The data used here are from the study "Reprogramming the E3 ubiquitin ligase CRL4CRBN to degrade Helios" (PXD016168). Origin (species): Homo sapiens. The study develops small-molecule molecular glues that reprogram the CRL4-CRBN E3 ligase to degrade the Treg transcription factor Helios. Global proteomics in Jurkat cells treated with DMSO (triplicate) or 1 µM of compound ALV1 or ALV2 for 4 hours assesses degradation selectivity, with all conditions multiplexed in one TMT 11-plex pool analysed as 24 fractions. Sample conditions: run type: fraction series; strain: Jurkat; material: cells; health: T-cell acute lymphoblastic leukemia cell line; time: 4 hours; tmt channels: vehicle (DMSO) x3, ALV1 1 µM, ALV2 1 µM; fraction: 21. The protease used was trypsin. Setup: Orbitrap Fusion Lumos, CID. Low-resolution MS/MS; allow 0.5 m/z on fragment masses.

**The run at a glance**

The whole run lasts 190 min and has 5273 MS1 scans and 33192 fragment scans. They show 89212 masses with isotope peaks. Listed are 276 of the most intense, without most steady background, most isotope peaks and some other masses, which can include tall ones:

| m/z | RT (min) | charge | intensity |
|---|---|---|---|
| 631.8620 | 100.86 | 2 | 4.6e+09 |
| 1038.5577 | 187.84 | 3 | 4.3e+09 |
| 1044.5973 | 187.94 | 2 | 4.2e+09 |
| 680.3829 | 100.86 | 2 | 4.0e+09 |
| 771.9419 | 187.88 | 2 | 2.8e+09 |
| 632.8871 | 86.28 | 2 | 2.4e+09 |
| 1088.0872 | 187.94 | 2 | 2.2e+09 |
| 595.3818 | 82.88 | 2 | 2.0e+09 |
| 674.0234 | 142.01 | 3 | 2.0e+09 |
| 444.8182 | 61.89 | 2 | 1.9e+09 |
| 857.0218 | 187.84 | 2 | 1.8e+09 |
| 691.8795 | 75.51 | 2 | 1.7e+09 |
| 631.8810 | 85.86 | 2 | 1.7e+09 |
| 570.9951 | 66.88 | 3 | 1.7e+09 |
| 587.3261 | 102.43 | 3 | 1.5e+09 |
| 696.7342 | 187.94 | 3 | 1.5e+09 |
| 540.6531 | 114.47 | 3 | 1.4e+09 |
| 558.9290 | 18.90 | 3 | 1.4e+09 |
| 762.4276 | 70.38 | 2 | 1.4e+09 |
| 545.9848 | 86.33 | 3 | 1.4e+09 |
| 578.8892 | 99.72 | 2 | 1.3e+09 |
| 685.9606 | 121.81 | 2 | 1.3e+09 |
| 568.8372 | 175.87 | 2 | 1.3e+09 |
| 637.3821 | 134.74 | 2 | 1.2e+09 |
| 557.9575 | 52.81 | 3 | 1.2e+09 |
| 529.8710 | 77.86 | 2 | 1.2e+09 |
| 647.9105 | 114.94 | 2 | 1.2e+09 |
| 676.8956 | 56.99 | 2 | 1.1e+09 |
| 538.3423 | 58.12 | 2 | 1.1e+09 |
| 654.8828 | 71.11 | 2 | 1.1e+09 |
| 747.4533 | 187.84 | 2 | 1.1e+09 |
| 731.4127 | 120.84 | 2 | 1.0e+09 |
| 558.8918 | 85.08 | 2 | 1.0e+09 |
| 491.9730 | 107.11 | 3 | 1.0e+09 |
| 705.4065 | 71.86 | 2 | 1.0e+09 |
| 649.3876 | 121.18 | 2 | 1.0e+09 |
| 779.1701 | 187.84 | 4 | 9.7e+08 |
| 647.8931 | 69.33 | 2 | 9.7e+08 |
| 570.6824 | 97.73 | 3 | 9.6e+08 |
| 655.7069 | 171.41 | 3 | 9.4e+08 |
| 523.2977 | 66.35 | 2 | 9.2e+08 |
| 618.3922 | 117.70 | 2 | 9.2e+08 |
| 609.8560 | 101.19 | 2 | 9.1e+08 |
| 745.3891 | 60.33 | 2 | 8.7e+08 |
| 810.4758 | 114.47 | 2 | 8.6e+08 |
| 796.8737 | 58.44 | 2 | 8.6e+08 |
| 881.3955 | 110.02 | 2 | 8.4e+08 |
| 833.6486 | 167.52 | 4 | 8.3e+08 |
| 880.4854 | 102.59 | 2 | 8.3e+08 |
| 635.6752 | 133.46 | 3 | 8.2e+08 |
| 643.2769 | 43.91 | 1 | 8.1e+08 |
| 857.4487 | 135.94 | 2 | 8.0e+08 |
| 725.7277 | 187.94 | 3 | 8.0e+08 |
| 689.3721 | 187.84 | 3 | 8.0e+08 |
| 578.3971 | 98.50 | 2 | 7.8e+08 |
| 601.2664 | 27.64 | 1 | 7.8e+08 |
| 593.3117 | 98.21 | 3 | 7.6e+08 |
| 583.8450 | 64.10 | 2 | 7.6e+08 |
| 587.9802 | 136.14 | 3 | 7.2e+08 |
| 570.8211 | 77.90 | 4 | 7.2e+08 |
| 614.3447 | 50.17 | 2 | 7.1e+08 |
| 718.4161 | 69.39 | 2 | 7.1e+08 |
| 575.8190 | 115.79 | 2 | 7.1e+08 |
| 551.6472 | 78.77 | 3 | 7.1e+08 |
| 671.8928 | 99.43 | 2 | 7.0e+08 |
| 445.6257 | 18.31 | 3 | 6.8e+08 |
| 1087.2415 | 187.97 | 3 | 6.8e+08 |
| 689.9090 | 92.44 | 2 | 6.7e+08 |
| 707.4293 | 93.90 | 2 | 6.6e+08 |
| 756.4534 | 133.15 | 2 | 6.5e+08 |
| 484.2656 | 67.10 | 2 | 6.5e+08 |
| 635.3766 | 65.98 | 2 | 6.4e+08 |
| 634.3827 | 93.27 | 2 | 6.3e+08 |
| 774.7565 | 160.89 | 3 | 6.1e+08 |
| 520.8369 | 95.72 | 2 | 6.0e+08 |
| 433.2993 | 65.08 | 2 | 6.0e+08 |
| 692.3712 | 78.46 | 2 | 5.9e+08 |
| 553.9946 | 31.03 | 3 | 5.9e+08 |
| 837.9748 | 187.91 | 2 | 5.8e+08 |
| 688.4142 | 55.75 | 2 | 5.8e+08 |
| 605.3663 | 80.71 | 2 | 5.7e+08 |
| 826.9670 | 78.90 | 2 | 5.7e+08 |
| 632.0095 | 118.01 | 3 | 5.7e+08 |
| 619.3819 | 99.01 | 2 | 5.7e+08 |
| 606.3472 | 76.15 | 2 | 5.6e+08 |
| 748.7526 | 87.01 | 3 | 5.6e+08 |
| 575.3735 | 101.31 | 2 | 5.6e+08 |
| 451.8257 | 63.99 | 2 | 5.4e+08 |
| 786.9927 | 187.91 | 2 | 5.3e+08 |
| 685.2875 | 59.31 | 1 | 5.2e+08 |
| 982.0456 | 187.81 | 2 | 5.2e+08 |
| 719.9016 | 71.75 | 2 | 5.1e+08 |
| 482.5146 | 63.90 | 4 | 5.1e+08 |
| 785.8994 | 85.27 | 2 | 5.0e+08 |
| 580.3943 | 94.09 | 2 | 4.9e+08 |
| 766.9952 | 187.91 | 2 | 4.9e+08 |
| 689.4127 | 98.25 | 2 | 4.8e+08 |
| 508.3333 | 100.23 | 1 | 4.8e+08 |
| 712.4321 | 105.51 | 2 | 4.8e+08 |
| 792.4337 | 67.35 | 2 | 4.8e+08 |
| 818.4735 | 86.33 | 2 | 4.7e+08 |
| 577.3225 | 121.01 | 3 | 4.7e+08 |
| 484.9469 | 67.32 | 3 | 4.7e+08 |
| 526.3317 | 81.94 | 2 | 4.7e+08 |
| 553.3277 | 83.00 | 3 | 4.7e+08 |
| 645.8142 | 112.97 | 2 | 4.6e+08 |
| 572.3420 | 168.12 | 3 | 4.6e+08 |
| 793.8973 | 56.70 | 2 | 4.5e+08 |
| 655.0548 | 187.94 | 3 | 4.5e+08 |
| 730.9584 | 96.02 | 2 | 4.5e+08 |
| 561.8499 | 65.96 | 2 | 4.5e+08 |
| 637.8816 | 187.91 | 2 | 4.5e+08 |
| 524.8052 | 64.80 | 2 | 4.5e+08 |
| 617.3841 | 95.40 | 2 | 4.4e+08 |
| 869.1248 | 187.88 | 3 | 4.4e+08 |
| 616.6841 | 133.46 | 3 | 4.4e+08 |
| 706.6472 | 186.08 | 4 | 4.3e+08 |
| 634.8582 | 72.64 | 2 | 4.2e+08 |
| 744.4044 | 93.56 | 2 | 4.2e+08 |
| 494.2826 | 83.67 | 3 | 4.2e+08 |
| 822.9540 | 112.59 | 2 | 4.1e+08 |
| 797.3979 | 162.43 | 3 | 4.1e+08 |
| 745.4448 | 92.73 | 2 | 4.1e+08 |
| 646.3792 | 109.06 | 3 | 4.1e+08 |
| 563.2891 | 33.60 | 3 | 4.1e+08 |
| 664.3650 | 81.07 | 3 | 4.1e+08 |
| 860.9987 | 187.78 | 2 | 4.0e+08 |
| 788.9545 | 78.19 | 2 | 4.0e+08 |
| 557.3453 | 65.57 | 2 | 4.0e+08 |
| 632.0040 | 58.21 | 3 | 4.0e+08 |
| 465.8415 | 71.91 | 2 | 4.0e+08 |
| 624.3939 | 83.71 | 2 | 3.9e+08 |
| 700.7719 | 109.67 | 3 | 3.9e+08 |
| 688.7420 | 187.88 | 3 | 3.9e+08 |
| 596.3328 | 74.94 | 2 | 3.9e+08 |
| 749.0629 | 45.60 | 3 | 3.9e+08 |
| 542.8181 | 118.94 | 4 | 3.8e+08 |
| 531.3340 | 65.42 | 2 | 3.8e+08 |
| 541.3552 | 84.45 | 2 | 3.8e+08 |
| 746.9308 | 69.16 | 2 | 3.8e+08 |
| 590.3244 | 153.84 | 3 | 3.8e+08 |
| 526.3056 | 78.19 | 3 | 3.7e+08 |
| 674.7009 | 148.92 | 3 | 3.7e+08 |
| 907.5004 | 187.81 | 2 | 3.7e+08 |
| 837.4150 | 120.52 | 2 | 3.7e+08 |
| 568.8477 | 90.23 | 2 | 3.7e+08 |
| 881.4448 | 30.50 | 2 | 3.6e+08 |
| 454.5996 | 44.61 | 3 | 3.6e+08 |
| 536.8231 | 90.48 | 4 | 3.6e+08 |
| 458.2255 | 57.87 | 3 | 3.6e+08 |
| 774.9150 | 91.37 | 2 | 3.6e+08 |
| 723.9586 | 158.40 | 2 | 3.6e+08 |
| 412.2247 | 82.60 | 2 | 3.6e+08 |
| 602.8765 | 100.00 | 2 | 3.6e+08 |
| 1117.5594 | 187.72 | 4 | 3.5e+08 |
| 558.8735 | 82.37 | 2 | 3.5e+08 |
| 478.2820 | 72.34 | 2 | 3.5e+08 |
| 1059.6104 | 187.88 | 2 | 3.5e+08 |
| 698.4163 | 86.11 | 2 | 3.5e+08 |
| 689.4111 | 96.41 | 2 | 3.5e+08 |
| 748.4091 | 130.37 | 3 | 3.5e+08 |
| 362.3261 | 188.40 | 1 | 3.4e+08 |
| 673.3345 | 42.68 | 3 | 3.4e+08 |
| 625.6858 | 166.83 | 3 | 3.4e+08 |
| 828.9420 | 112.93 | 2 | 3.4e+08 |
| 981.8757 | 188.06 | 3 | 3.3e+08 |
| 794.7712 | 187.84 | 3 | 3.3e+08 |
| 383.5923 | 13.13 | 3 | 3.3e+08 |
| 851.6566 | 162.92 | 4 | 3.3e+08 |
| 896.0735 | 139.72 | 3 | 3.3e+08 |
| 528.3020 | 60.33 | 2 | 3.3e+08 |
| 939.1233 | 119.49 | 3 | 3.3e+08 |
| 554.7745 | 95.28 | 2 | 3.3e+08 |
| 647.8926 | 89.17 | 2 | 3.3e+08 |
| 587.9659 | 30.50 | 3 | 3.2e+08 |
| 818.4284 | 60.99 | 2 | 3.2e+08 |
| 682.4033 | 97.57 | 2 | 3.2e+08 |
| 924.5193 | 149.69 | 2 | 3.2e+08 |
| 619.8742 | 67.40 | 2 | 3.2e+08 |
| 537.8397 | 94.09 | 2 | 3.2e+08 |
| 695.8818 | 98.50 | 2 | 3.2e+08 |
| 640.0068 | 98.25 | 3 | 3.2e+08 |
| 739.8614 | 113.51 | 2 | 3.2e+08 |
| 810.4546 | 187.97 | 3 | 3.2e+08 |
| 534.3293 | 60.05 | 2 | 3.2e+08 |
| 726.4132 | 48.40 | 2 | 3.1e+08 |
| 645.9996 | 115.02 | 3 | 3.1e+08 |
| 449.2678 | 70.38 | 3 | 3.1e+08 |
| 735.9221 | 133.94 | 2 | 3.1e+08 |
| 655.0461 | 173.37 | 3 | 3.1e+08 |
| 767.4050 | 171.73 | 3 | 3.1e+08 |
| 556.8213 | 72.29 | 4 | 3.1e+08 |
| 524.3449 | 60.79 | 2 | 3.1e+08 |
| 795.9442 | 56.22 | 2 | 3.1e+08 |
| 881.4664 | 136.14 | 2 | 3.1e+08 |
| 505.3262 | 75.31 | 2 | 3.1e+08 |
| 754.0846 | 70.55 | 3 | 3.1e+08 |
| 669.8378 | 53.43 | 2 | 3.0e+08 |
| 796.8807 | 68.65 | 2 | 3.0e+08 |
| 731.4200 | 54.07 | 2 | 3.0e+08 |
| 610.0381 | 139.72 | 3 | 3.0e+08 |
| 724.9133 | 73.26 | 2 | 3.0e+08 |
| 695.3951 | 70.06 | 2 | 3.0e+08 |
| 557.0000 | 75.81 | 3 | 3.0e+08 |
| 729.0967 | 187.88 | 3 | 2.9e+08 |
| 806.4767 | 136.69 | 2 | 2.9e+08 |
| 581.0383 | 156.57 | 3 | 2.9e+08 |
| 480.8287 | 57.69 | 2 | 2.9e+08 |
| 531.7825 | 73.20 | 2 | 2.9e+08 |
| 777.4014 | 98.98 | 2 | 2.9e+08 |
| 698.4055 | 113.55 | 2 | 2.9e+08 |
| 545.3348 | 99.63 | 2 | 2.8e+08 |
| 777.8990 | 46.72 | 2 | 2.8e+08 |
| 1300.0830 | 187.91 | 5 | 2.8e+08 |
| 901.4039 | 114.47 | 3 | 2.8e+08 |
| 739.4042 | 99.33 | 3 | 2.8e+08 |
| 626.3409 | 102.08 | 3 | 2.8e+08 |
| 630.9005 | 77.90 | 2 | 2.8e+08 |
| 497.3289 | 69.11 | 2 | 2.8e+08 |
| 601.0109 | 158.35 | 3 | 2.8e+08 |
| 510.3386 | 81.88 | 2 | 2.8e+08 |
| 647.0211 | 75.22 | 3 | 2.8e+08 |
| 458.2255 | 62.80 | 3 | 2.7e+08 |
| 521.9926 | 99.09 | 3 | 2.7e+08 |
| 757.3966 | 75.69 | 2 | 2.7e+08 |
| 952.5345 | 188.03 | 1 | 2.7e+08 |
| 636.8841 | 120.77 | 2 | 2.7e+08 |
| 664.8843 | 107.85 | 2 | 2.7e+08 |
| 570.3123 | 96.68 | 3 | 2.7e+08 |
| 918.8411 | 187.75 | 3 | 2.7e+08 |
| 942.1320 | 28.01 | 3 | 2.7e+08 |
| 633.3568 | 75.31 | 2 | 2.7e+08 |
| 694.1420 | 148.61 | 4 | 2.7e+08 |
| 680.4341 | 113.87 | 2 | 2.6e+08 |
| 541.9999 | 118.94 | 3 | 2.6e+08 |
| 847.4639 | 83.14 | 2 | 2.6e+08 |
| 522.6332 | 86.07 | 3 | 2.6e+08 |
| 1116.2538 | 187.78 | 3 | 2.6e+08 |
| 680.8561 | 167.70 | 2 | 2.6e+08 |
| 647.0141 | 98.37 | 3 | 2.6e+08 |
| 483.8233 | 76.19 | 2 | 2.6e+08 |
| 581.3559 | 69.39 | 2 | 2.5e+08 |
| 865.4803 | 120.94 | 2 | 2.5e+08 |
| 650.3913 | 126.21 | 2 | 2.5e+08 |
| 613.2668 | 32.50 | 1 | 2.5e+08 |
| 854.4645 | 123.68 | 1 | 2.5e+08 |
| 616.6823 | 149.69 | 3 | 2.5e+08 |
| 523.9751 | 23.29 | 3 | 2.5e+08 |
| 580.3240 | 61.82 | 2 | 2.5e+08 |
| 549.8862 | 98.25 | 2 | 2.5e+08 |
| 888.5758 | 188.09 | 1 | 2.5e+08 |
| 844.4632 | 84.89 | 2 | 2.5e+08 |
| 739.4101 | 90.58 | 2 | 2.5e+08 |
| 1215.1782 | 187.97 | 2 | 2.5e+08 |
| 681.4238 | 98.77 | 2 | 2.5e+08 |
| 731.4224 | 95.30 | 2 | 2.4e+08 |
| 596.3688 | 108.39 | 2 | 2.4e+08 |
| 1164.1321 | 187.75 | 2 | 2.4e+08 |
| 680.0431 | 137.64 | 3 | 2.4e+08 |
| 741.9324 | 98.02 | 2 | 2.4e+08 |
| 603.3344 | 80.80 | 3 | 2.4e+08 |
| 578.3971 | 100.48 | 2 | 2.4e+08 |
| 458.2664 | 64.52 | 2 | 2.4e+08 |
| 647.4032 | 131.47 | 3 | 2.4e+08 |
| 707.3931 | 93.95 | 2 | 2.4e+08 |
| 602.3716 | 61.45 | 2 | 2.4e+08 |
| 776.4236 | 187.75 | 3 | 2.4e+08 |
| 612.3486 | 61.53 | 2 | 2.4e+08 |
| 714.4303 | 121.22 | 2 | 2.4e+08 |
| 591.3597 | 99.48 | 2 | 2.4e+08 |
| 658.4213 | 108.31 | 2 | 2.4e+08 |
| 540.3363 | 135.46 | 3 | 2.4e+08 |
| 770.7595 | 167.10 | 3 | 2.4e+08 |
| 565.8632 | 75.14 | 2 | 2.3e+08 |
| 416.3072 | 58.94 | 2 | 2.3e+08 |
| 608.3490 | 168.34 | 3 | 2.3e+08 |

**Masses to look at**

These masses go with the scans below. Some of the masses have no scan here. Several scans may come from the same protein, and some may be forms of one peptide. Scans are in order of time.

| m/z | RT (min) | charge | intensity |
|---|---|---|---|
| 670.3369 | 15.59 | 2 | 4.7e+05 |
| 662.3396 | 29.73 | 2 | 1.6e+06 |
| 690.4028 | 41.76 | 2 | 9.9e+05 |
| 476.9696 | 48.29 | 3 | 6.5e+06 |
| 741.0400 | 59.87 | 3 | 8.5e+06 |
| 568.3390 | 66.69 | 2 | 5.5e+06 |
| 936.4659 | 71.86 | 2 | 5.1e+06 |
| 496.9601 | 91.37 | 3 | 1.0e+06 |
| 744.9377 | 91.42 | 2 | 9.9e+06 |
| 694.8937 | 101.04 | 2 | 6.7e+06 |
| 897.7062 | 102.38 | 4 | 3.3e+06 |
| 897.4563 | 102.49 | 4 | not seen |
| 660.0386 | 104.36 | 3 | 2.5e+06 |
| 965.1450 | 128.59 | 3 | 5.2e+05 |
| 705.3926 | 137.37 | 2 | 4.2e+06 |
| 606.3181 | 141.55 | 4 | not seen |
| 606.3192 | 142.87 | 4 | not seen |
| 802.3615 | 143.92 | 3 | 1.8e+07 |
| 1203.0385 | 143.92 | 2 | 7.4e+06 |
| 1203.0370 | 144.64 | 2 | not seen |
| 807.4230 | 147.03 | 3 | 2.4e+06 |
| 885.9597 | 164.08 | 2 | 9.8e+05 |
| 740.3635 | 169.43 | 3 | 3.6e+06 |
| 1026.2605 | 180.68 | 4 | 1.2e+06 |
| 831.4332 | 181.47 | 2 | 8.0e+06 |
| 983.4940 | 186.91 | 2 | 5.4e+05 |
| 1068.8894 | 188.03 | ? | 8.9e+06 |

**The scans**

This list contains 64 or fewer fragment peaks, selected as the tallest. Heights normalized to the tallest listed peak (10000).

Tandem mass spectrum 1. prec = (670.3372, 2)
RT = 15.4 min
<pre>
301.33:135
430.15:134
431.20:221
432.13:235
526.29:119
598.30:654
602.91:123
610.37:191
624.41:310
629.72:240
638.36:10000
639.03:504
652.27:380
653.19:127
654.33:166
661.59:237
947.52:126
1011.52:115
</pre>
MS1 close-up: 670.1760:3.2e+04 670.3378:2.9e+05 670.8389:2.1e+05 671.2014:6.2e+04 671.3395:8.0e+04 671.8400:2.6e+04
Best match: [+229.1629]-VM[+15.9949]NNVTC[+57.0215]TR
ID confidence: weak
Fragment assignments: 661.59 precursor-H2O++

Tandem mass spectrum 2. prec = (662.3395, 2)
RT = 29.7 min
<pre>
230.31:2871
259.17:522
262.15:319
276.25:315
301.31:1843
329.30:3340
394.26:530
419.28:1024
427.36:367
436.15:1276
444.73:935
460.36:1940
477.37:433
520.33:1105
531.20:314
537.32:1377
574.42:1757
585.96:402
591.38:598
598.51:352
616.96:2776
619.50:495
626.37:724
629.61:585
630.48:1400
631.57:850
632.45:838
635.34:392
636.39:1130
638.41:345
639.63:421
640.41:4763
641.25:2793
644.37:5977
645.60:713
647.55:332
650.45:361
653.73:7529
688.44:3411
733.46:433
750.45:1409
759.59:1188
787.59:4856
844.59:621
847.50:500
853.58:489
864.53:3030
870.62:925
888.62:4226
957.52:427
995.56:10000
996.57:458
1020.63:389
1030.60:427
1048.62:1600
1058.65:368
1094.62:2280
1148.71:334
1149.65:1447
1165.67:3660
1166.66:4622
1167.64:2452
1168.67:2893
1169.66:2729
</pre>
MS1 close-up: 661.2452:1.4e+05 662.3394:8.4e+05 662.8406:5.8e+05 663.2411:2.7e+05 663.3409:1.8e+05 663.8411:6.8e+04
Best match: [+229.1629]-VMNNVTC[+57.0215]TR
ID confidence: very strong
Fragment assignments: 276.25 y2 +TR, 436.15 y3 +C[+57.0215], 537.32 y4 +T, 636.39 y5 +V, 750.45 y6 +N, 864.53 y7 +N, 995.56 y8 +M, 329.30 b1 +[+229.1629]-V, 460.36 b2 +M, 574.42 b3 +N, 688.44 b4 +N, 787.59 b5 +V, 888.62 b6 +T, 1048.62 b7 +C[+57.0215], 1149.65 b8 +T, 259.17 y2-NH3, 419.28 y3-NH3, 520.33 y4-NH3, 733.46 y6-NH3, 847.50 y7-NH3, 870.62 b6-H2O, 1030.60 b7-H2O, 301.31 a1, 1020.63 a7, 653.73 precursor-H2O++, 996.57 y8 iso1

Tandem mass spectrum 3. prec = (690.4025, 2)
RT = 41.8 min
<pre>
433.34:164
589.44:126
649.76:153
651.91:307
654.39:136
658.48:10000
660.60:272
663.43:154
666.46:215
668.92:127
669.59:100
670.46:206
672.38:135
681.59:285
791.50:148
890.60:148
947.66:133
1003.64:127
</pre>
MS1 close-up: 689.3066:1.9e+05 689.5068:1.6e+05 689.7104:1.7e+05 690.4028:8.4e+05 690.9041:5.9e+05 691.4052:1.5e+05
Best match: [+229.1629]-M[+15.9949]LVQTEGK[+229.1629]
ID confidence: strong
Fragment assignments: 433.34 y2 +GK[+229.1629], 589.44 b3 +[+229.1629]-M[+15.9949]LV, 681.59 precursor-H2O++

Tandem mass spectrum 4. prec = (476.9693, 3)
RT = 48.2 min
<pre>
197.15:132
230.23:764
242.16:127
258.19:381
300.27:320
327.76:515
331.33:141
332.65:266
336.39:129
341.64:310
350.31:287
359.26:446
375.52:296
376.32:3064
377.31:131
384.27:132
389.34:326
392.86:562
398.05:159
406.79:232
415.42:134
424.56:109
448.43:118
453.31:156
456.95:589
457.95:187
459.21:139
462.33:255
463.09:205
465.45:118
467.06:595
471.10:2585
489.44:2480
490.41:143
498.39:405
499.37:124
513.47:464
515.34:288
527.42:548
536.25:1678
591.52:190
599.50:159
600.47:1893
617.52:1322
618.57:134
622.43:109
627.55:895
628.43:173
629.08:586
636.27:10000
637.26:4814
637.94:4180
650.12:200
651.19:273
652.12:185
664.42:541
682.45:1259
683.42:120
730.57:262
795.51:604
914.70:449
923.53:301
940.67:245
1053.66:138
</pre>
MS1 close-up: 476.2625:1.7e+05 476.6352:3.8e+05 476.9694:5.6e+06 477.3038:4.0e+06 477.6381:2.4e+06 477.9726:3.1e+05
Best match: [+229.1629]-ERPSLQIK[+229.1629]
ID confidence: very strong
Fragment assignments: 376.32 y1 +K[+229.1629], 489.44 y2 +I, 617.52 y3 +Q, 730.57 y4 +L, 914.70 y6 +PS, 536.25 y7++ +R, 359.26 b1 +[+229.1629]-E, 515.34 b2 +R, 258.19 b2++, 350.31 b4++ +PS, 406.79 b5++ +L, 940.67 b6 +Q, 1053.66 b7 +I, 600.47 y3-NH3, 498.39 b2-NH3, 682.45 b4-NH3, 795.51 b5-NH3, 377.31 y1 iso1, 490.41 y2 iso1, 499.37 b2-NH3 iso1, 618.57 y3 iso1, 683.42 b4-NH3 iso1

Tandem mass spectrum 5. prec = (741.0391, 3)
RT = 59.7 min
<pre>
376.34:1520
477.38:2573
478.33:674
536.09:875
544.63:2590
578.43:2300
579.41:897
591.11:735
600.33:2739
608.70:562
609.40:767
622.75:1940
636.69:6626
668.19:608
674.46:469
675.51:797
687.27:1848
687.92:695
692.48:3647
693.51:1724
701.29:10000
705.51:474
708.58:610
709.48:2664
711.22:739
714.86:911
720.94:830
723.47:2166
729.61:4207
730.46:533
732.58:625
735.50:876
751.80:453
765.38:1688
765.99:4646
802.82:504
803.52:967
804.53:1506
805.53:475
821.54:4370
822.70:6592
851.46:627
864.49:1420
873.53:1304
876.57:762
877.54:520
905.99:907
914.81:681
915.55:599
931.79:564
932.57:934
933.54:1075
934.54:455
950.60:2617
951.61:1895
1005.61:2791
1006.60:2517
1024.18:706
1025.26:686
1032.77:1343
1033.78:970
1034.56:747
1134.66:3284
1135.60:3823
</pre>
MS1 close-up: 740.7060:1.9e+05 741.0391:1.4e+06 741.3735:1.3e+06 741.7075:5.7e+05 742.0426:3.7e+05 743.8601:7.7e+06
Best match: [+229.1629]-IQEEFEEHEENTTK[+229.1629]
ID confidence: very strong
Fragment assignments: 376.34 y1 +K[+229.1629], 477.38 y2 +T, 578.43 y3 +T, 692.48 y4 +N, 821.54 y5 +E, 950.60 y6 +E, 544.63 y7++ +H, 729.61 b4, 876.57 b5 +F, 1005.61 b6 +E, 1134.66 b7 +E, 636.69 b8++ +H, 701.29 b9++ +E, 765.38 b10++ +E, 822.70 b11++ +N, 674.46 y4-H2O, 675.51 y4-NH3, 803.52 y5-H2O, 804.53 y5-NH3, 932.57 y6-H2O, 933.54 y6-NH3, 478.33 y2 iso1, 579.41 y3 iso1, 693.51 y4 iso1, 730.46 b4 iso1, 805.53 y5-NH3 iso1, 877.54 b5 iso1, 934.54 y6-NH3 iso1, 951.61 y6 iso1

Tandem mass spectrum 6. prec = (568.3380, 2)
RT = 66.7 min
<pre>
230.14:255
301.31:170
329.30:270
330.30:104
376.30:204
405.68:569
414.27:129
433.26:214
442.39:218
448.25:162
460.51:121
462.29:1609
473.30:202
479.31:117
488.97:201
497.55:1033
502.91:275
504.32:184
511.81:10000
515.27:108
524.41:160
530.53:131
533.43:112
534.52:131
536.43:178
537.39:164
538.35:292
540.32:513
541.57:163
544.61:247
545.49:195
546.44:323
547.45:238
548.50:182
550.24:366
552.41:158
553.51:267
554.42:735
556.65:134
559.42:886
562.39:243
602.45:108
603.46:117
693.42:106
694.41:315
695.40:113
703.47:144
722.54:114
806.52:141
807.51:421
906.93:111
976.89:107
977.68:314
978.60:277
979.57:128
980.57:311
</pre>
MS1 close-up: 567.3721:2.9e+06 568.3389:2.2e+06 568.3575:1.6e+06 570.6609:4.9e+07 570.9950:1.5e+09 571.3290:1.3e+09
Best match: unassigned

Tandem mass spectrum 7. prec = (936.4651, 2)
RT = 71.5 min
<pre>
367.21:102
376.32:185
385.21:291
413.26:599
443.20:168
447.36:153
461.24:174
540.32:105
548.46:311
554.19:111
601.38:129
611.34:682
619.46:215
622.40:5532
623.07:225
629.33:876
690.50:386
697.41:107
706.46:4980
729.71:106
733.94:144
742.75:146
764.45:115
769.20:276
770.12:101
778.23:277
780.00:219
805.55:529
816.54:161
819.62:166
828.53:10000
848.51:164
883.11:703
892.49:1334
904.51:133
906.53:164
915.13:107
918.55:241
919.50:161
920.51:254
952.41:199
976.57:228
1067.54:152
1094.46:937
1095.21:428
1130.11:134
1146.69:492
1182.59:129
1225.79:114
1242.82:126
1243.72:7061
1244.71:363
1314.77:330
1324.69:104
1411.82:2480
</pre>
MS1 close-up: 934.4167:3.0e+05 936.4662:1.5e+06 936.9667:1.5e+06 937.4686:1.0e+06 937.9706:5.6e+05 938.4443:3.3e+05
Best match: SEPFPAPPEDDAATAK[+229.1629]
ID confidence: very strong
Fragment assignments: 376.32 y1 +K[+229.1629], 447.36 y2 +A, 548.46 y3 +T, 619.46 y4 +A, 690.50 y5 +A, 920.51 y7 +DD, 1146.69 y9 +PE, 1243.72 y10 +P, 622.40 y10++, 1314.77 y11 +A, 1411.82 y12 +P, 706.46 y12++, 780.00 y13++ +F, 828.53 y14++ +P, 892.49 y15++ +E, 629.33 b6, 1067.54 b10, 1182.59 b11 +D, 1324.69 b13 +AA, 611.34 b6-H2O, 1244.71 y10 iso1

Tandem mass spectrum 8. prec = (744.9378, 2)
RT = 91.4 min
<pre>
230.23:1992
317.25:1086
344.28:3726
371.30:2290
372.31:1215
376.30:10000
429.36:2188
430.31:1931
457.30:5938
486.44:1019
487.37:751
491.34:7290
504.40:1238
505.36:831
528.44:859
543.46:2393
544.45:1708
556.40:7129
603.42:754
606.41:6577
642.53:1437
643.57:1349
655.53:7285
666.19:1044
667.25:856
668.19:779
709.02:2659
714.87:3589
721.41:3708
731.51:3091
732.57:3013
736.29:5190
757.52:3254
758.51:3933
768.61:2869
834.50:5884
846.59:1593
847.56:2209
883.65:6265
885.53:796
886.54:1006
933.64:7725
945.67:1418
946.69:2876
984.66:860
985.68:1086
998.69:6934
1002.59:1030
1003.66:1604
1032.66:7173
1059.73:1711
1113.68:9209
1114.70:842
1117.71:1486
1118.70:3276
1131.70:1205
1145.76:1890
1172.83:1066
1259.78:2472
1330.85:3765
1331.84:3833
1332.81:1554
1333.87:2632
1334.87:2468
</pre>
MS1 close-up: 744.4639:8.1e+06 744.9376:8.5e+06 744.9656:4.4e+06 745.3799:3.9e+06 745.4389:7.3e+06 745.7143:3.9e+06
Best match: [+229.1629]-NIVVIDDDK[+229.1629]
ID confidence: very strong
Fragment assignments: 376.30 y1 +K[+229.1629], 491.34 y2 +D, 606.41 y3 +D, 721.41 y4 +D, 834.50 y5 +I, 933.64 y6 +V, 1032.66 y7 +V, 1145.76 y8 +I, 344.28 b1 +[+229.1629]-N, 457.30 b2 +I, 556.40 b3 +V, 655.53 b4 +V, 768.61 b5 +I, 883.65 b6 +D, 998.69 b7 +D, 1113.68 b8 +D, 429.36 a2, 528.44 a3, 736.29 precursor-H2O++, 1114.70 b8 iso1

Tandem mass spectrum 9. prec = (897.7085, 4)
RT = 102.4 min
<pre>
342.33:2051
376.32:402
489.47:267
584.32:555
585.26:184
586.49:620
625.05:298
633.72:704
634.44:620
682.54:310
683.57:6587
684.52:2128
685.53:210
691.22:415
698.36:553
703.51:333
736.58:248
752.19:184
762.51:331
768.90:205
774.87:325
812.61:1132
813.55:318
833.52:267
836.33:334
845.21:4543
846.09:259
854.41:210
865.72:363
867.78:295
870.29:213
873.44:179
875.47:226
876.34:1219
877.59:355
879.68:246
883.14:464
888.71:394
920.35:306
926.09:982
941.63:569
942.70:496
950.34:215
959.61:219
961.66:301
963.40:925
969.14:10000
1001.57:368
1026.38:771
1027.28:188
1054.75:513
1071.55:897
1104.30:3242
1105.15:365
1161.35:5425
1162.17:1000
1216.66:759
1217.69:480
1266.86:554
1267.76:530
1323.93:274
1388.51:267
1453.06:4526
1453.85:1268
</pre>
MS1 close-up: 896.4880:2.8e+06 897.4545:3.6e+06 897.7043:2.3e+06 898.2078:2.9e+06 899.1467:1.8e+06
Best match: [+229.1629]-HC[+57.0215]STGSGSASFAHTAPPPAGVNPDLEEPPLK[+229.1629] via the M+1 peak
ID confidence: weak
Not ruled out: [+229.1629]-HC[+57.0215]STGSGSASFAHTAPPPAGVN[+0.9840]PDLEEPPLK[+229.1629] - very weak
Fragment assignments for the first candidate: 376.32 y1 +K[+229.1629], 489.47 y2 +L, 586.49 y3 +P, 683.57 y4 +P, 342.33 y4++, 812.61 y5 +E, 941.63 y6 +E, 1054.75 y7 +L, 1266.86 y9 +PD, 950.34 y16++, 845.21 b15++, 1104.30 b21++, 1161.35 b22++ +N, 1323.93 b25++ +PDL, 926.09 b26+++ +E, 1453.06 b27++ +E, 969.14 b27+++, 1071.55 b30+++ +PPL, 684.52 y4 iso1, 813.55 y5 iso1, 1267.76 y9 iso1

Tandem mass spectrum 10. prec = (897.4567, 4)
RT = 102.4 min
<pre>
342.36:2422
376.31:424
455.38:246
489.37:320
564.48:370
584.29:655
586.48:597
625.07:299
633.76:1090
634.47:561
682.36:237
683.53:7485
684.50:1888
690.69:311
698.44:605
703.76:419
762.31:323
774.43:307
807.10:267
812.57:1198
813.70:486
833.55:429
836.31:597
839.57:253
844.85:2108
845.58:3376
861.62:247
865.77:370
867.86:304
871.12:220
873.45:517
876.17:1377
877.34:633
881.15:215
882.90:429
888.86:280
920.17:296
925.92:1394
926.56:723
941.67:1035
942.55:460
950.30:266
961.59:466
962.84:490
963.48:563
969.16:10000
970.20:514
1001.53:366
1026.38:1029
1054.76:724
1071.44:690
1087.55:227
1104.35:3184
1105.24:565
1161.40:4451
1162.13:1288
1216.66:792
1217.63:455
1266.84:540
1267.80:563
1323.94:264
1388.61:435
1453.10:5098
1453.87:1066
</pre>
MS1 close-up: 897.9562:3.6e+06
Best match: [+229.1629]-HC[+57.0215]STGSGSASFAHTAPPPAGVNPDLEEPPLK[+229.1629]
ID confidence: very strong
Fragment assignments: 376.31 y1 +K[+229.1629], 489.37 y2 +L, 586.48 y3 +P, 683.53 y4 +P, 342.36 y4++, 812.57 y5 +E, 941.67 y6 +E, 1266.84 y9 +PDL, 950.30 y16++, 844.85 b15++, 1026.38 b19++, 1104.35 b21++ +GV, 1161.40 b22++ +N, 925.92 b26+++, 1453.10 b27++ +E, 969.16 b27+++, 684.50 y4 iso1, 813.70 y5 iso1, 942.55 y6 iso1

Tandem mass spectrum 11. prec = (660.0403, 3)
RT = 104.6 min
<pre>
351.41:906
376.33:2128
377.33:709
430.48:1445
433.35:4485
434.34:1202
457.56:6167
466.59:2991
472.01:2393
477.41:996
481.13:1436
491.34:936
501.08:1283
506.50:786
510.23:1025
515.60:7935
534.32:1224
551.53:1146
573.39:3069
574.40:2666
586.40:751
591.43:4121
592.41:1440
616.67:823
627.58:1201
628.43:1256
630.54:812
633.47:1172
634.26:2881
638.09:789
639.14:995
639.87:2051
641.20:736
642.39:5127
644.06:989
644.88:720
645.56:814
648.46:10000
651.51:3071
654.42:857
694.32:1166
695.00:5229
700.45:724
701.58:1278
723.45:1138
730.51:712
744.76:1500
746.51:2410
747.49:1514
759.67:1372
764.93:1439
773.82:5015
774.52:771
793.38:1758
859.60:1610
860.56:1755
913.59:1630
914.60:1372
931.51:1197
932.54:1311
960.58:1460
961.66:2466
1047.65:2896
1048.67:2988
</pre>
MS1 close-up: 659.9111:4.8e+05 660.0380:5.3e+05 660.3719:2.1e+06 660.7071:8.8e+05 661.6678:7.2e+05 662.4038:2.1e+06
Best match: [+229.1629]-QQFILTSPDGAGTGK[+229.1629]
ID confidence: very strong
Fragment assignments: 376.33 y1 +K[+229.1629], 433.35 y2 +G, 534.32 y3 +T, 591.43 y4 +G, 931.51 y8, 466.59 y8++, 633.47 b3 +[+229.1629]-QQF, 746.51 b4 +I, 859.60 b5 +L, 960.58 b6 +T, 1047.65 b7 +S, 630.54 b9++ +PD, 773.82 b13++, 515.60 b7-H2O++, 654.42 precursor-H2O+++, 377.33 y1 iso1, 434.34 y2 iso1, 592.41 y4 iso1, 747.49 b4 iso1

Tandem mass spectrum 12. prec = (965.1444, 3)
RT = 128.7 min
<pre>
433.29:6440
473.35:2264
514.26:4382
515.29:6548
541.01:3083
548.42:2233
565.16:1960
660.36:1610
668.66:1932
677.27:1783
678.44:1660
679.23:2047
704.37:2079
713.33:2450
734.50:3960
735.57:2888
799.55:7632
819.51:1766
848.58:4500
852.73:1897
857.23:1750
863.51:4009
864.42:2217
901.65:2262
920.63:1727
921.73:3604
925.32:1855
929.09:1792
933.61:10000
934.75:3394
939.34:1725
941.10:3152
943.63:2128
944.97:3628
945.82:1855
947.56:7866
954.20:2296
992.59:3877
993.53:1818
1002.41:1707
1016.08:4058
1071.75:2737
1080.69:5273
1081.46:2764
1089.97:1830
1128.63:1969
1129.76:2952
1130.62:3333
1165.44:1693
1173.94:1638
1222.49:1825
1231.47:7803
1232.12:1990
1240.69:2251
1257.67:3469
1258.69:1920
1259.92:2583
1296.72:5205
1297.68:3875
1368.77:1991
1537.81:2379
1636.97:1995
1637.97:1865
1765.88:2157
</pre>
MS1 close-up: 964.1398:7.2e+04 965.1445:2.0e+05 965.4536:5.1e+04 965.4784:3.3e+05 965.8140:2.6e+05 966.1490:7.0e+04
Best match: [+229.1629]-TQTVC[+57.0215]NFTDGALVQHQ[+0.9840]EWDGK[+229.1629]
ID confidence: strong
Not ruled out: [+229.1629]-TQTVC[+57.0215]NFTDGALVQ[+0.9840]HQEWDGK[+229.1629] - very weak
Fragment assignments for the first candidate: 433.29 y2 +GK[+229.1629], 548.42 y3 +D, 734.50 y4 +W, 863.51 y5 +E, 992.59 y6 +Q[+0.9840], 1129.76 y7 +H, 1257.67 y8 +Q, 679.23 y9++ +V, 799.55 y12++ +GAL, 857.23 y13++ +D, 819.51 b5, 933.61 b6 +N, 541.01 b7++ +F, 1296.72 b9 +TD, 677.27 b10++ +G, 713.33 b11++ +A, 1537.81 b12 +L, 1636.97 b13 +V, 1016.08 b16++ +QHQ[+0.9840], 1173.94 b18++ +EW, 1231.47 b19++ +D, 1259.92 b20++ +G, 1240.69 y8-NH3, 668.66 b10-H2O++, 1071.75 b17-H2O++, 1080.69 b17++ or b7, 864.42 y5 iso1, 934.75 b6 iso1, 993.53 y6 iso1, 1258.69 y8 iso1, 1297.68 b9 iso1, 1637.97 b13 iso1

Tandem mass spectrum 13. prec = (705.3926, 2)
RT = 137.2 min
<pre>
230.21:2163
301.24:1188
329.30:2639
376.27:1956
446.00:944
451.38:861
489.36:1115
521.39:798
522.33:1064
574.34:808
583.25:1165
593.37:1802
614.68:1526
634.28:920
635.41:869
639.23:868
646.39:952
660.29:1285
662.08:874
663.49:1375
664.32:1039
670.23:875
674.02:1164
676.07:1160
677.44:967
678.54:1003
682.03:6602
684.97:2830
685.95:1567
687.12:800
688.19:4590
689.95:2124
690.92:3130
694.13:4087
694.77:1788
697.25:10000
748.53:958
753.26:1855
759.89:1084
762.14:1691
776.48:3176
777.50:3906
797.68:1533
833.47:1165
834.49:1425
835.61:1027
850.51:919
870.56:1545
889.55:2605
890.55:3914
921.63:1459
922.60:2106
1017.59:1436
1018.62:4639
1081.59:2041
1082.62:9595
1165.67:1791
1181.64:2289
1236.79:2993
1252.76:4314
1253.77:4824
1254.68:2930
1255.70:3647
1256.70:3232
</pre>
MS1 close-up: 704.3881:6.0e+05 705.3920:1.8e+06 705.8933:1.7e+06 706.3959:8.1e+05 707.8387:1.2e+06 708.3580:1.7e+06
Best match: [+229.1629]-VC[+57.0215]SSLLQFAR
ID confidence: very strong
Fragment assignments: 521.39 y4, 634.28 y5 +L, 834.49 y7 +SL, 921.63 y8 +S, 1081.59 y9 +C[+57.0215], 329.30 b1 +[+229.1629]-V, 489.36 b2 +C[+57.0215], 663.49 b4 +SS, 776.48 b5 +L, 889.55 b6 +L, 1017.59 b7 +Q, 376.27 y3-NH3, 301.24 a1, 697.25 precursor-NH3++

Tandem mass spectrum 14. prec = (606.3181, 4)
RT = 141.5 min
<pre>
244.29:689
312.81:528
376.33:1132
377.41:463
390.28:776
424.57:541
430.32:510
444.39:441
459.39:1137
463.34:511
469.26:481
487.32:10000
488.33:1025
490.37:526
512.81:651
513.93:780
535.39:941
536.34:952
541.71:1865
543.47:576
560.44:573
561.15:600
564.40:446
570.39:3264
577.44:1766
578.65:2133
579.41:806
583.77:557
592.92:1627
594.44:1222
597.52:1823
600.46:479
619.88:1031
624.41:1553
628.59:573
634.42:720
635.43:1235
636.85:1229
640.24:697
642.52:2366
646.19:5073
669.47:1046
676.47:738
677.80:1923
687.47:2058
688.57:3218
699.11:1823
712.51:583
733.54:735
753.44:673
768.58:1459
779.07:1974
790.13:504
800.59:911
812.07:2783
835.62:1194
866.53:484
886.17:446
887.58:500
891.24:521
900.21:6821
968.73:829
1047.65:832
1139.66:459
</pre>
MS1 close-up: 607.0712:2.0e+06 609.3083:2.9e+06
Best match: [+229.1629]-SLLGSISC[+57.0215]HVLC[+57.0215]LEHPGSAR
ID confidence: very strong
Fragment assignments: 390.28 y4, 487.32 y5 +P, 244.29 y5++, 624.41 y6 +H, 312.81 y6++, 753.44 y7 +E, 866.53 y8 +L, 513.93 y9++ +C[+57.0215], 1139.66 y10 +L, 570.39 y10++, 619.88 y11++ +V, 688.57 y12++ +H, 459.39 y12+++, 768.58 y13++ +C[+57.0215], 812.07 y14++ +S, 541.71 y14+++, 430.32 b2 +[+229.1629]-SL, 543.47 b3 +L, 600.46 b4 +G, 687.47 b5 +S, 800.59 b6 +I, 887.58 b7 +S, 1047.65 b8 +C[+57.0215], 592.92 b9++ +H, 642.52 b10++ +V, 699.11 b11++ +L, 779.07 b12++ +C[+57.0215], 835.62 b13++ +L, 900.21 b14++ +E, 968.73 b15++ +H, 646.19 b15+++, 469.26 y5-H2O, 669.47 b5-H2O, 488.33 y5 iso1

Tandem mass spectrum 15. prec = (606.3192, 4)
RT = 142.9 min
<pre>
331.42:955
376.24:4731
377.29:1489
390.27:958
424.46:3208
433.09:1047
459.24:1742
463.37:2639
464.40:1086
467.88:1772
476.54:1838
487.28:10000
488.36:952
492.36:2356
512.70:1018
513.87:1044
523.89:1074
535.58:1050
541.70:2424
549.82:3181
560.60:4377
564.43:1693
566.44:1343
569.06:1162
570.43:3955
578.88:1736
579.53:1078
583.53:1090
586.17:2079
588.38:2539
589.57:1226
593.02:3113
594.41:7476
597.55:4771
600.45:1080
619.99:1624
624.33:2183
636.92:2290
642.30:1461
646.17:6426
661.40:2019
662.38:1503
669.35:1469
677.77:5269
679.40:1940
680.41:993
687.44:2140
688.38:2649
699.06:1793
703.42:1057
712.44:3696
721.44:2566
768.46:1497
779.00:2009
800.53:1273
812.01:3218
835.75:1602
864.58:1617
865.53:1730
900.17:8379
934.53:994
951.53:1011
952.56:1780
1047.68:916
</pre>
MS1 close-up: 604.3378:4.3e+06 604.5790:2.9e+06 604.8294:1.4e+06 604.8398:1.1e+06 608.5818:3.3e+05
Same precursor as scan 14. The peaks in common include scan 14's y4, y5, y6, y10++, y11++, y12++, y13++ and y14++.
Best match: [+229.1629]-SLLGSISC[+57.0215]HVLC[+57.0215]LEHPGSAR
ID confidence: very strong
Fragment assignments: 390.27 y4, 487.28 y5 +P, 624.33 y6 +H, 570.43 y10++, 619.99 y11++ +V, 688.38 y12++ +H, 768.46 y13++ +C[+57.0215], 812.01 y14++ +S, 600.45 b4, 687.44 b5 +S, 800.53 b6 +I, 1047.68 b8 +SC[+57.0215], 593.02 b9++ +H, 642.30 b10++ +V, 699.06 b11++ +L, 779.00 b12++ +C[+57.0215], 835.75 b13++ +L, 900.17 b14++ +E, 646.17 b15+++ +H, 669.35 b5-H2O, 488.36 y5 iso1

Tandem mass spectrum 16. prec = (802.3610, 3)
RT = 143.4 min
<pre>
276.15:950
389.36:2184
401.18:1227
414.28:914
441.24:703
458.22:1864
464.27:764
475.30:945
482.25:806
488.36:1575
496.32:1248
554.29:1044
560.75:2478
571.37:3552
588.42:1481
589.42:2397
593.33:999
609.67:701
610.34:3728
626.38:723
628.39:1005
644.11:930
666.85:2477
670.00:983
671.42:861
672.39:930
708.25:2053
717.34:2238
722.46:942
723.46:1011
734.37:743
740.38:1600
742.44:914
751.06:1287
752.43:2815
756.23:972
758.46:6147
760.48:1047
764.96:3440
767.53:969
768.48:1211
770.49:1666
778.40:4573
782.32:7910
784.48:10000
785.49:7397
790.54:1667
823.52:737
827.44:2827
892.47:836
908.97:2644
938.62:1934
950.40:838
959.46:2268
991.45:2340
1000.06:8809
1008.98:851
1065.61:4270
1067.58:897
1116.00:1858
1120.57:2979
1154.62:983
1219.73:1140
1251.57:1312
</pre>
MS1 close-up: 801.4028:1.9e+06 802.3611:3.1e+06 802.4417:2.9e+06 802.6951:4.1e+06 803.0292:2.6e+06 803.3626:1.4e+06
Best match: [+229.1629]-C[+57.0215]EEEDVEMSEDAYTVLTR
ID confidence: very strong
Fragment assignments: 276.15 y2 +TR, 389.36 y3 +L, 488.36 y4 +V, 589.42 y5 +T, 752.43 y6 +Y, 823.52 y7 +A, 938.62 y8 +D, 1067.58 y9 +E, 1154.62 y10 +S, 892.47 b5, 991.45 b6 +V, 1120.57 b7 +E, 1251.57 b8 +M, 626.38 b8++, 670.00 b9++ +S, 734.37 b10++ +E, 827.44 b12++ +DA, 908.97 b13++ +Y, 959.46 b14++ +T, 1065.61 b16++ +VL, 1116.00 b17++ +T, 950.40 b14-H2O++

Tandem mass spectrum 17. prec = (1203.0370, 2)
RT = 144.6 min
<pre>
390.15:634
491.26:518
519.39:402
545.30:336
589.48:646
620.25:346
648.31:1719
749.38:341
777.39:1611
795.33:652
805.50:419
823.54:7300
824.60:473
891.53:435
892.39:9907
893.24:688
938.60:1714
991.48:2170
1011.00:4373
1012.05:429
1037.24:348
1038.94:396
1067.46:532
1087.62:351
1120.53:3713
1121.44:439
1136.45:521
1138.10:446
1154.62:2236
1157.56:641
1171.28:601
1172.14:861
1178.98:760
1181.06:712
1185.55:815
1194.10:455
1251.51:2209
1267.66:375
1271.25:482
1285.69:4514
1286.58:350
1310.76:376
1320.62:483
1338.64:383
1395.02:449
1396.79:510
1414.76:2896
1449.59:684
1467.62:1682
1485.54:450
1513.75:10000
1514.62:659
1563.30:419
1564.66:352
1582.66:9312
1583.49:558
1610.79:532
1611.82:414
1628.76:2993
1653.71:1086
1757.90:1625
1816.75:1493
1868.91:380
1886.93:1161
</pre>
Same neutral mass as scan 16, at another charge. Shared peaks include that scan's b6, b7, b8, y5, y7, y8, y9 and y10.
Best match: [+229.1629]-C[+57.0215]EEEDVEMSEDAYTVLTR
ID confidence: very strong
Fragment assignments: 589.48 y5, 823.54 y7 +AY, 938.60 y8 +D, 1067.46 y9 +E, 1154.62 y10 +S, 1285.69 y11 +M, 1414.76 y12 +E, 1513.75 y13 +V, 1628.76 y14 +D, 1757.90 y15 +E, 1886.93 y16 +E, 390.15 b1 +[+229.1629]-C[+57.0215], 519.39 b2 +E, 648.31 b3 +E, 777.39 b4 +E, 892.39 b5 +D, 991.48 b6 +V, 1120.53 b7 +E, 1251.51 b8 +M, 1338.64 b9 +S, 1467.62 b10 +E, 1582.66 b11 +D, 1653.71 b12 +A, 1816.75 b13 +Y, 805.50 y7-H2O, 1267.66 y11-H2O, 1396.79 y12-H2O, 1610.79 y14-H2O, 1868.91 y16-H2O, 1320.62 b9-H2O, 1449.59 b10-H2O, 1564.66 b11-H2O, 491.26 a2, 620.25 a3, 749.38 a4, 1194.10 precursor-H2O++, 824.60 y7 iso1, 893.24 b5 iso1, 1121.44 b7 iso1, 1286.58 y11 iso1, 1514.62 y13 iso1, 1583.49 b11 iso1

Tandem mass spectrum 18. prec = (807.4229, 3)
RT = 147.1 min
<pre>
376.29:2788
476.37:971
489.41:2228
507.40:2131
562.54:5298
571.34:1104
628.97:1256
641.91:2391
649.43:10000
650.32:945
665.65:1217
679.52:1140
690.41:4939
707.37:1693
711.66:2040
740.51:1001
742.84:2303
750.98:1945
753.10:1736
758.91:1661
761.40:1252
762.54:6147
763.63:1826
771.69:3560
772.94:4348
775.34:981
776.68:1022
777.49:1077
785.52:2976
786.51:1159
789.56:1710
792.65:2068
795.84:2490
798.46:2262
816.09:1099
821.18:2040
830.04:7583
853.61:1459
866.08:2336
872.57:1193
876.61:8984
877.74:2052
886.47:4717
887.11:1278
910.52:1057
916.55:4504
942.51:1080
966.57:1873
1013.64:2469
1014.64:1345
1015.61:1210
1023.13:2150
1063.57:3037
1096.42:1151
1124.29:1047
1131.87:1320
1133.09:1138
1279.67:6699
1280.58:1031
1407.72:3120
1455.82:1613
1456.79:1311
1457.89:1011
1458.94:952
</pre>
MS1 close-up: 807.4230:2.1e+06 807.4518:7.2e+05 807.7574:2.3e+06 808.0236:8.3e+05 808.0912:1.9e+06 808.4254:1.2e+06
Best match: [+229.1629]-DETDLLFTDQHNIC[+57.0215]LK[+229.1629]
ID confidence: very strong
Fragment assignments: 376.29 y1 +K[+229.1629], 489.41 y2 +L, 649.43 y3 +C[+57.0215], 762.54 y4 +I, 876.61 y5 +N, 1013.64 y6 +H, 507.40 y6++, 571.34 y7++ +Q, 628.97 y8++ +D, 679.52 y9++ +T, 753.10 y10++ +F, 866.08 y12++ +LL, 690.41 b4, 916.55 b6 +LL, 1063.57 b7 +F, 1279.67 b9 +TD, 1407.72 b10 +Q, 772.94 b11++ +H, 830.04 b12++ +N, 886.47 b13++ +I, 966.57 b14++ +C[+57.0215], 1023.13 b15++ +L, 785.52 b5-H2O, 821.18 b12-H2O++, 650.32 y3 iso1, 763.63 y4 iso1, 786.51 b5-H2O iso1, 877.74 y5 iso1, 1014.64 y6 iso1, 1280.58 b9 iso1

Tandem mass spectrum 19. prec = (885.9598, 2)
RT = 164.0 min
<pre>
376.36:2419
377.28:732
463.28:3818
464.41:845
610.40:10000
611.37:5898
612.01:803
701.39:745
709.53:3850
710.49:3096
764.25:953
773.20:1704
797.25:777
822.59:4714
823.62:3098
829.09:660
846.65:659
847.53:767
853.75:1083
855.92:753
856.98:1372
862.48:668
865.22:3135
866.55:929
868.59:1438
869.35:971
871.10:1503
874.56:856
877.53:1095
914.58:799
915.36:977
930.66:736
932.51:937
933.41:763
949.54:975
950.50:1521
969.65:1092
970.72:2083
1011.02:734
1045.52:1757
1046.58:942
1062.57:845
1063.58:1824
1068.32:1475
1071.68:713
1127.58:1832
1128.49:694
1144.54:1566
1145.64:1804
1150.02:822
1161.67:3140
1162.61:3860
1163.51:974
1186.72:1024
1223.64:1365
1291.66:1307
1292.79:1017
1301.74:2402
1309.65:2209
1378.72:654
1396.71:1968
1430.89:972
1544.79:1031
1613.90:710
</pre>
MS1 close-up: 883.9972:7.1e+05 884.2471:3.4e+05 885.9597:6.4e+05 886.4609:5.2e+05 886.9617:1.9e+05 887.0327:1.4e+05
Best match: NLNEDDTFLVFSK[+229.1629]
ID confidence: very strong
Fragment assignments: 376.36 y1 +K[+229.1629], 463.28 y2 +S, 610.40 y3 +F, 709.53 y4 +V, 822.59 y5 +L, 969.65 y6 +F, 829.09 y12++, 701.39 b6, 949.54 b8 +TF, 1062.57 b9 +L, 1161.67 b10 +V, 932.51 b8-NH3, 1045.52 b9-NH3, 1144.54 b10-NH3, 1291.66 b11-NH3, 1378.72 b12-NH3, 377.28 y1 iso1, 464.41 y2 iso1, 823.62 y5 iso1, 1046.58 b9-NH3 iso1, 1292.79 b11-NH3 iso1

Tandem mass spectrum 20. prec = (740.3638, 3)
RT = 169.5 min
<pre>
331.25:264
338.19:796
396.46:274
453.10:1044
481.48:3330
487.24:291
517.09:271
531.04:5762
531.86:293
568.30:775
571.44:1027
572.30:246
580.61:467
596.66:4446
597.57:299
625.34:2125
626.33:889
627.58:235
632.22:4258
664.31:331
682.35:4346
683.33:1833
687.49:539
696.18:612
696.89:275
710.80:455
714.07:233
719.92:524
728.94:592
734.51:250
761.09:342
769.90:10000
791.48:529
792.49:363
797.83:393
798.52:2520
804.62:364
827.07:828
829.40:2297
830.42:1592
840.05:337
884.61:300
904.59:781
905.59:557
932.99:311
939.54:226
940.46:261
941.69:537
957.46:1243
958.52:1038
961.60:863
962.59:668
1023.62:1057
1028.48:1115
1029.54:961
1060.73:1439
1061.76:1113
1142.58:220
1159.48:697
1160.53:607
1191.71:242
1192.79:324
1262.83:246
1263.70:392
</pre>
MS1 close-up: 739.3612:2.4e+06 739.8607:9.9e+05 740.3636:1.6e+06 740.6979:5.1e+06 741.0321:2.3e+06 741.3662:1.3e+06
Best match: [+229.1629]-QAAAYGLGVMAQFGGDDYR
ID confidence: very strong
Fragment assignments: 338.19 y2 +YR, 568.30 y4 +DD, 625.34 y5 +G, 682.35 y6 +G, 829.40 y7 +F, 957.46 y8 +Q, 1028.48 y9 +A, 1159.48 y10 +M, 571.44 b4, 734.51 b5 +Y, 791.48 b6 +G, 904.59 b7 +L, 961.60 b8 +G, 481.48 b8++, 1060.73 b9 +V, 531.04 b9++, 1191.71 b10 +M, 596.66 b10++, 1262.83 b11 +A, 632.22 b11++, 769.90 b13++ +QF, 941.69 b17++, 664.31 y6-H2O, 939.54 y8-H2O, 940.46 y8-NH3, 453.10 b7++ or y3, 572.30 b4 iso1, 626.33 y5 iso1, 683.33 y6 iso1, 830.42 y7 iso1, 905.59 b7 iso1, 962.59 b8 iso1, 1061.76 b9 iso1, 1160.53 y10 iso1

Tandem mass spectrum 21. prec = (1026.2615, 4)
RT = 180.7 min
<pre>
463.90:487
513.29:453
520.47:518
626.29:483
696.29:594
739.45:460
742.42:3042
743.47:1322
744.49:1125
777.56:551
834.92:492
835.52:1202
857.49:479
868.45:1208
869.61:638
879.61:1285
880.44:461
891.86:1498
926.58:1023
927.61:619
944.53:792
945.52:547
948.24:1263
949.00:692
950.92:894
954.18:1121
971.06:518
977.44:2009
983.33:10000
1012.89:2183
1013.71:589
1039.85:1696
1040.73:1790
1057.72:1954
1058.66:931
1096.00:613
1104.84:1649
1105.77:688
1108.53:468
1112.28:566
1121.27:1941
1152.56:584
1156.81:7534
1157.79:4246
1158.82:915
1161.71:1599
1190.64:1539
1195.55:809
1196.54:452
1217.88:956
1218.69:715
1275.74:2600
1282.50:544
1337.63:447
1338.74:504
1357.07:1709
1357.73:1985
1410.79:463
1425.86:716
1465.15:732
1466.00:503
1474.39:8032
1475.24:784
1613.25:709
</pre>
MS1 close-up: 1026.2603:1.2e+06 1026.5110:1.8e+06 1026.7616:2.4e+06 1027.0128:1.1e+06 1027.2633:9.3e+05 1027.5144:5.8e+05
Best match: [+229.1629]-LQGSELSLVPHYDILEPEELAENTSGGDHPSTQGPR
ID confidence: very strong
Fragment assignments: 742.42 y7, 879.61 y8 +H, 1108.53 y11 +GGD, 1195.55 y12 +S, 1410.79 y14 +NT, 1104.84 y21++, 1217.88 y23++ +IL, 1357.07 y25++ +YD, 950.92 y26+++ +H, 857.49 b6, 944.53 b7 +S, 1057.72 b8 +L, 1156.81 b9 +V, 777.56 b12++ +PHY, 891.86 b14++ +DI, 948.24 b15++ +L, 1012.89 b16++ +E, 1282.50 b21++, 1121.27 b29+++, 926.58 b7-H2O, 743.47 y7 iso1, 880.44 y8 iso1, 945.52 b7 iso1, 1058.66 b8 iso1, 1157.79 b9 iso1, 1196.54 y12 iso1

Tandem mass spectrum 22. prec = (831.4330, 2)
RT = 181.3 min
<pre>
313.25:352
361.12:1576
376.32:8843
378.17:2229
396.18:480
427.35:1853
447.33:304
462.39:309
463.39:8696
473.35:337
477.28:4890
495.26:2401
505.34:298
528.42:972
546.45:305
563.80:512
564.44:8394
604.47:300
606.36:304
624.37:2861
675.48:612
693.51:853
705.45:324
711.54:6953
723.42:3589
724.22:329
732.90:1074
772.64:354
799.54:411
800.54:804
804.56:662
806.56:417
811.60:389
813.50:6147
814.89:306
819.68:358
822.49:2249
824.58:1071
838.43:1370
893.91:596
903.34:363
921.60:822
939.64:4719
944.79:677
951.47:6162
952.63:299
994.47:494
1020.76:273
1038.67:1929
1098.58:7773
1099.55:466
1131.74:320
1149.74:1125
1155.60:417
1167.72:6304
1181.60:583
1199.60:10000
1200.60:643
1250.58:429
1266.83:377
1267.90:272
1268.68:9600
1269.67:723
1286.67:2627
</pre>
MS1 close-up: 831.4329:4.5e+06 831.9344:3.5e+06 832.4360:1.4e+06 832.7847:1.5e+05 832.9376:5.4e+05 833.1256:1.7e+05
Best match: no peptide assigned

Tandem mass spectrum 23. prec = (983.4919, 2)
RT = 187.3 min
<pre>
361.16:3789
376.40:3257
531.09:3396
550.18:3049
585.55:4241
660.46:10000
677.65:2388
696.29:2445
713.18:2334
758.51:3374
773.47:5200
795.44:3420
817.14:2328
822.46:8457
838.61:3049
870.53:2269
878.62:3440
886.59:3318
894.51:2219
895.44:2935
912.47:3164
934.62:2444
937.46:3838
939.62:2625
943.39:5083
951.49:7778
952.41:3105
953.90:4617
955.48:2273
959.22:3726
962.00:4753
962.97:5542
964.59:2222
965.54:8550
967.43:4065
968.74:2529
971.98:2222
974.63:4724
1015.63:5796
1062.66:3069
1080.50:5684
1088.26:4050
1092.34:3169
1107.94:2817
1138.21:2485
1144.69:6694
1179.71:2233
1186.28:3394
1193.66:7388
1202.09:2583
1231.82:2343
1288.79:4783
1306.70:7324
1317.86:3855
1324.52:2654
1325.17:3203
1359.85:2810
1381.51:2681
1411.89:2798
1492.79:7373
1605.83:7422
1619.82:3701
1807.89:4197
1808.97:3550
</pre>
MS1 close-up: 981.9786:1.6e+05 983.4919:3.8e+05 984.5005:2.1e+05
Best match: [+229.1629]-MLGELLEESQMEATR
ID confidence: very strong
Fragment assignments: 822.46 y7, 951.49 y8 +E, 1080.50 y9 +E, 1193.66 y10 +L, 1306.70 y11 +L, 1492.79 y13 +GE, 1605.83 y14 +L, 361.16 b1 +[+229.1629]-M, 660.46 b4 +LGE, 773.47 b5 +L, 886.59 b6 +L, 1015.63 b7 +E, 1144.69 b8 +E, 1231.82 b9 +S, 1359.85 b10 +Q, 1619.82 b12 +ME, 974.63 precursor-H2O++, 952.41 y8 iso1

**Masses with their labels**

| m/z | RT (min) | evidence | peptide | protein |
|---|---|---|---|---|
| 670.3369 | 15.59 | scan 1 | [+229.1629]-VM[+15.9949]NNVTC[+57.0215]TR (uncertain) | FABP5, if the peptide is right |
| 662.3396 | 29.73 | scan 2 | [+229.1629]-VMNNVTC[+57.0215]TR | FABP5 |
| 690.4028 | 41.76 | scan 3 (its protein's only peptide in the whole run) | [+229.1629]-M[+15.9949]LVQTEGK[+229.1629] | ASMTL (rests on one peptide) |
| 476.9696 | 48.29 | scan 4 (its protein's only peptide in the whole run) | [+229.1629]-ERPSLQIK[+229.1629] | PRKCQ (rests on one peptide) |
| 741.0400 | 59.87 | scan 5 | [+229.1629]-IQEEFEEHEENTTK[+229.1629] | BRCA2 |
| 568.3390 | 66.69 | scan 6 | no label | - |
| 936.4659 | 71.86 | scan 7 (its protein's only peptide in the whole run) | SEPFPAPPEDDAATAK[+229.1629] | KATNB1 (rests on one peptide) |
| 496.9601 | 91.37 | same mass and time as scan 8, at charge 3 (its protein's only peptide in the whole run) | [+229.1629]-NIVVIDDDK[+229.1629] | ELF2 (rests on one peptide) |
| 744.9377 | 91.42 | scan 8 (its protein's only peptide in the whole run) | [+229.1629]-NIVVIDDDK[+229.1629] | ELF2 (rests on one peptide) |
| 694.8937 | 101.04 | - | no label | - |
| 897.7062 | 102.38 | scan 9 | [+229.1629]-HC[+57.0215]STGSGSASFAHTAPPPAGVNPDLEEPPLK[+229.1629] via the M+1 peak (uncertain) | SMARCA4 |
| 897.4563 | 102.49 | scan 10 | [+229.1629]-HC[+57.0215]STGSGSASFAHTAPPPAGVNPDLEEPPLK[+229.1629] | SMARCA4 |
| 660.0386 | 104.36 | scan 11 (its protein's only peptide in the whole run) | [+229.1629]-QQFILTSPDGAGTGK[+229.1629] | NR2C2 (rests on one peptide) |
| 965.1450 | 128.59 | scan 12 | [+229.1629]-TQTVC[+57.0215]NFTDGALVQHQ[+0.9840]EWDGK[+229.1629] (site uncertain) | FABP5 (or a close relative) |
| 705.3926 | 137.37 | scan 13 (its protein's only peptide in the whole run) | [+229.1629]-VC[+57.0215]SSLLQFAR | SUPV3L1 (rests on one peptide) |
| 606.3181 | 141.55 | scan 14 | [+229.1629]-SLLGSISC[+57.0215]HVLC[+57.0215]LEHPGSAR | PARP10 |
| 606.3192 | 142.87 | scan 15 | [+229.1629]-SLLGSISC[+57.0215]HVLC[+57.0215]LEHPGSAR | PARP10 |
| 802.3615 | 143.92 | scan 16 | [+229.1629]-C[+57.0215]EEEDVEMSEDAYTVLTR | RUVBL2 |
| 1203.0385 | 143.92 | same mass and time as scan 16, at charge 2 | [+229.1629]-C[+57.0215]EEEDVEMSEDAYTVLTR | RUVBL2 |
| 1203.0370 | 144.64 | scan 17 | [+229.1629]-C[+57.0215]EEEDVEMSEDAYTVLTR | RUVBL2 |
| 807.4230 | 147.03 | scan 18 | [+229.1629]-DETDLLFTDQHNIC[+57.0215]LK[+229.1629] | BRCA2 |
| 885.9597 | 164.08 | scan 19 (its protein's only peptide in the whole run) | NLNEDDTFLVFSK[+229.1629] | NLN (rests on one peptide) |
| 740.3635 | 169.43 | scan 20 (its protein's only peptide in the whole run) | [+229.1629]-QAAAYGLGVMAQFGGDDYR | RANBP6 (rests on one peptide) |
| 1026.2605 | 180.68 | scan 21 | [+229.1629]-LQGSELSLVPHYDILEPEELAENTSGGDHPSTQGPR | PARP10 |
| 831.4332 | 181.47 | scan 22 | no label | - |
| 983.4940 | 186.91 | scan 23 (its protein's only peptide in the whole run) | [+229.1629]-MLGELLEESQMEATR | TNIP1 (rests on one peptide) |
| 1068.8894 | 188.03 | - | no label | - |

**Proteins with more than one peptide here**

- Scans 2 and 12: 2 peptides of Fatty acid-binding protein 5 (FABP5, Q01469). These scans cover residues 83-103 and 121-129 of its 135 residues. 1 of the peptides could also come from a close relative. Scan 1 may belong here too.
- Scans 5 and 18: 2 peptides of Breast cancer type 2 susceptibility protein (BRCA2, P51587). These scans cover residues 1352-1367 and 2869-2882 of its 3418 residues.
- Scans 14, 15 and 21: 2 peptides of Protein mono-ADP-ribosyltransferase PARP10 (PARP10, Q53GL7). These scans cover residues 236-271 and 503-522 of its 1025 residues.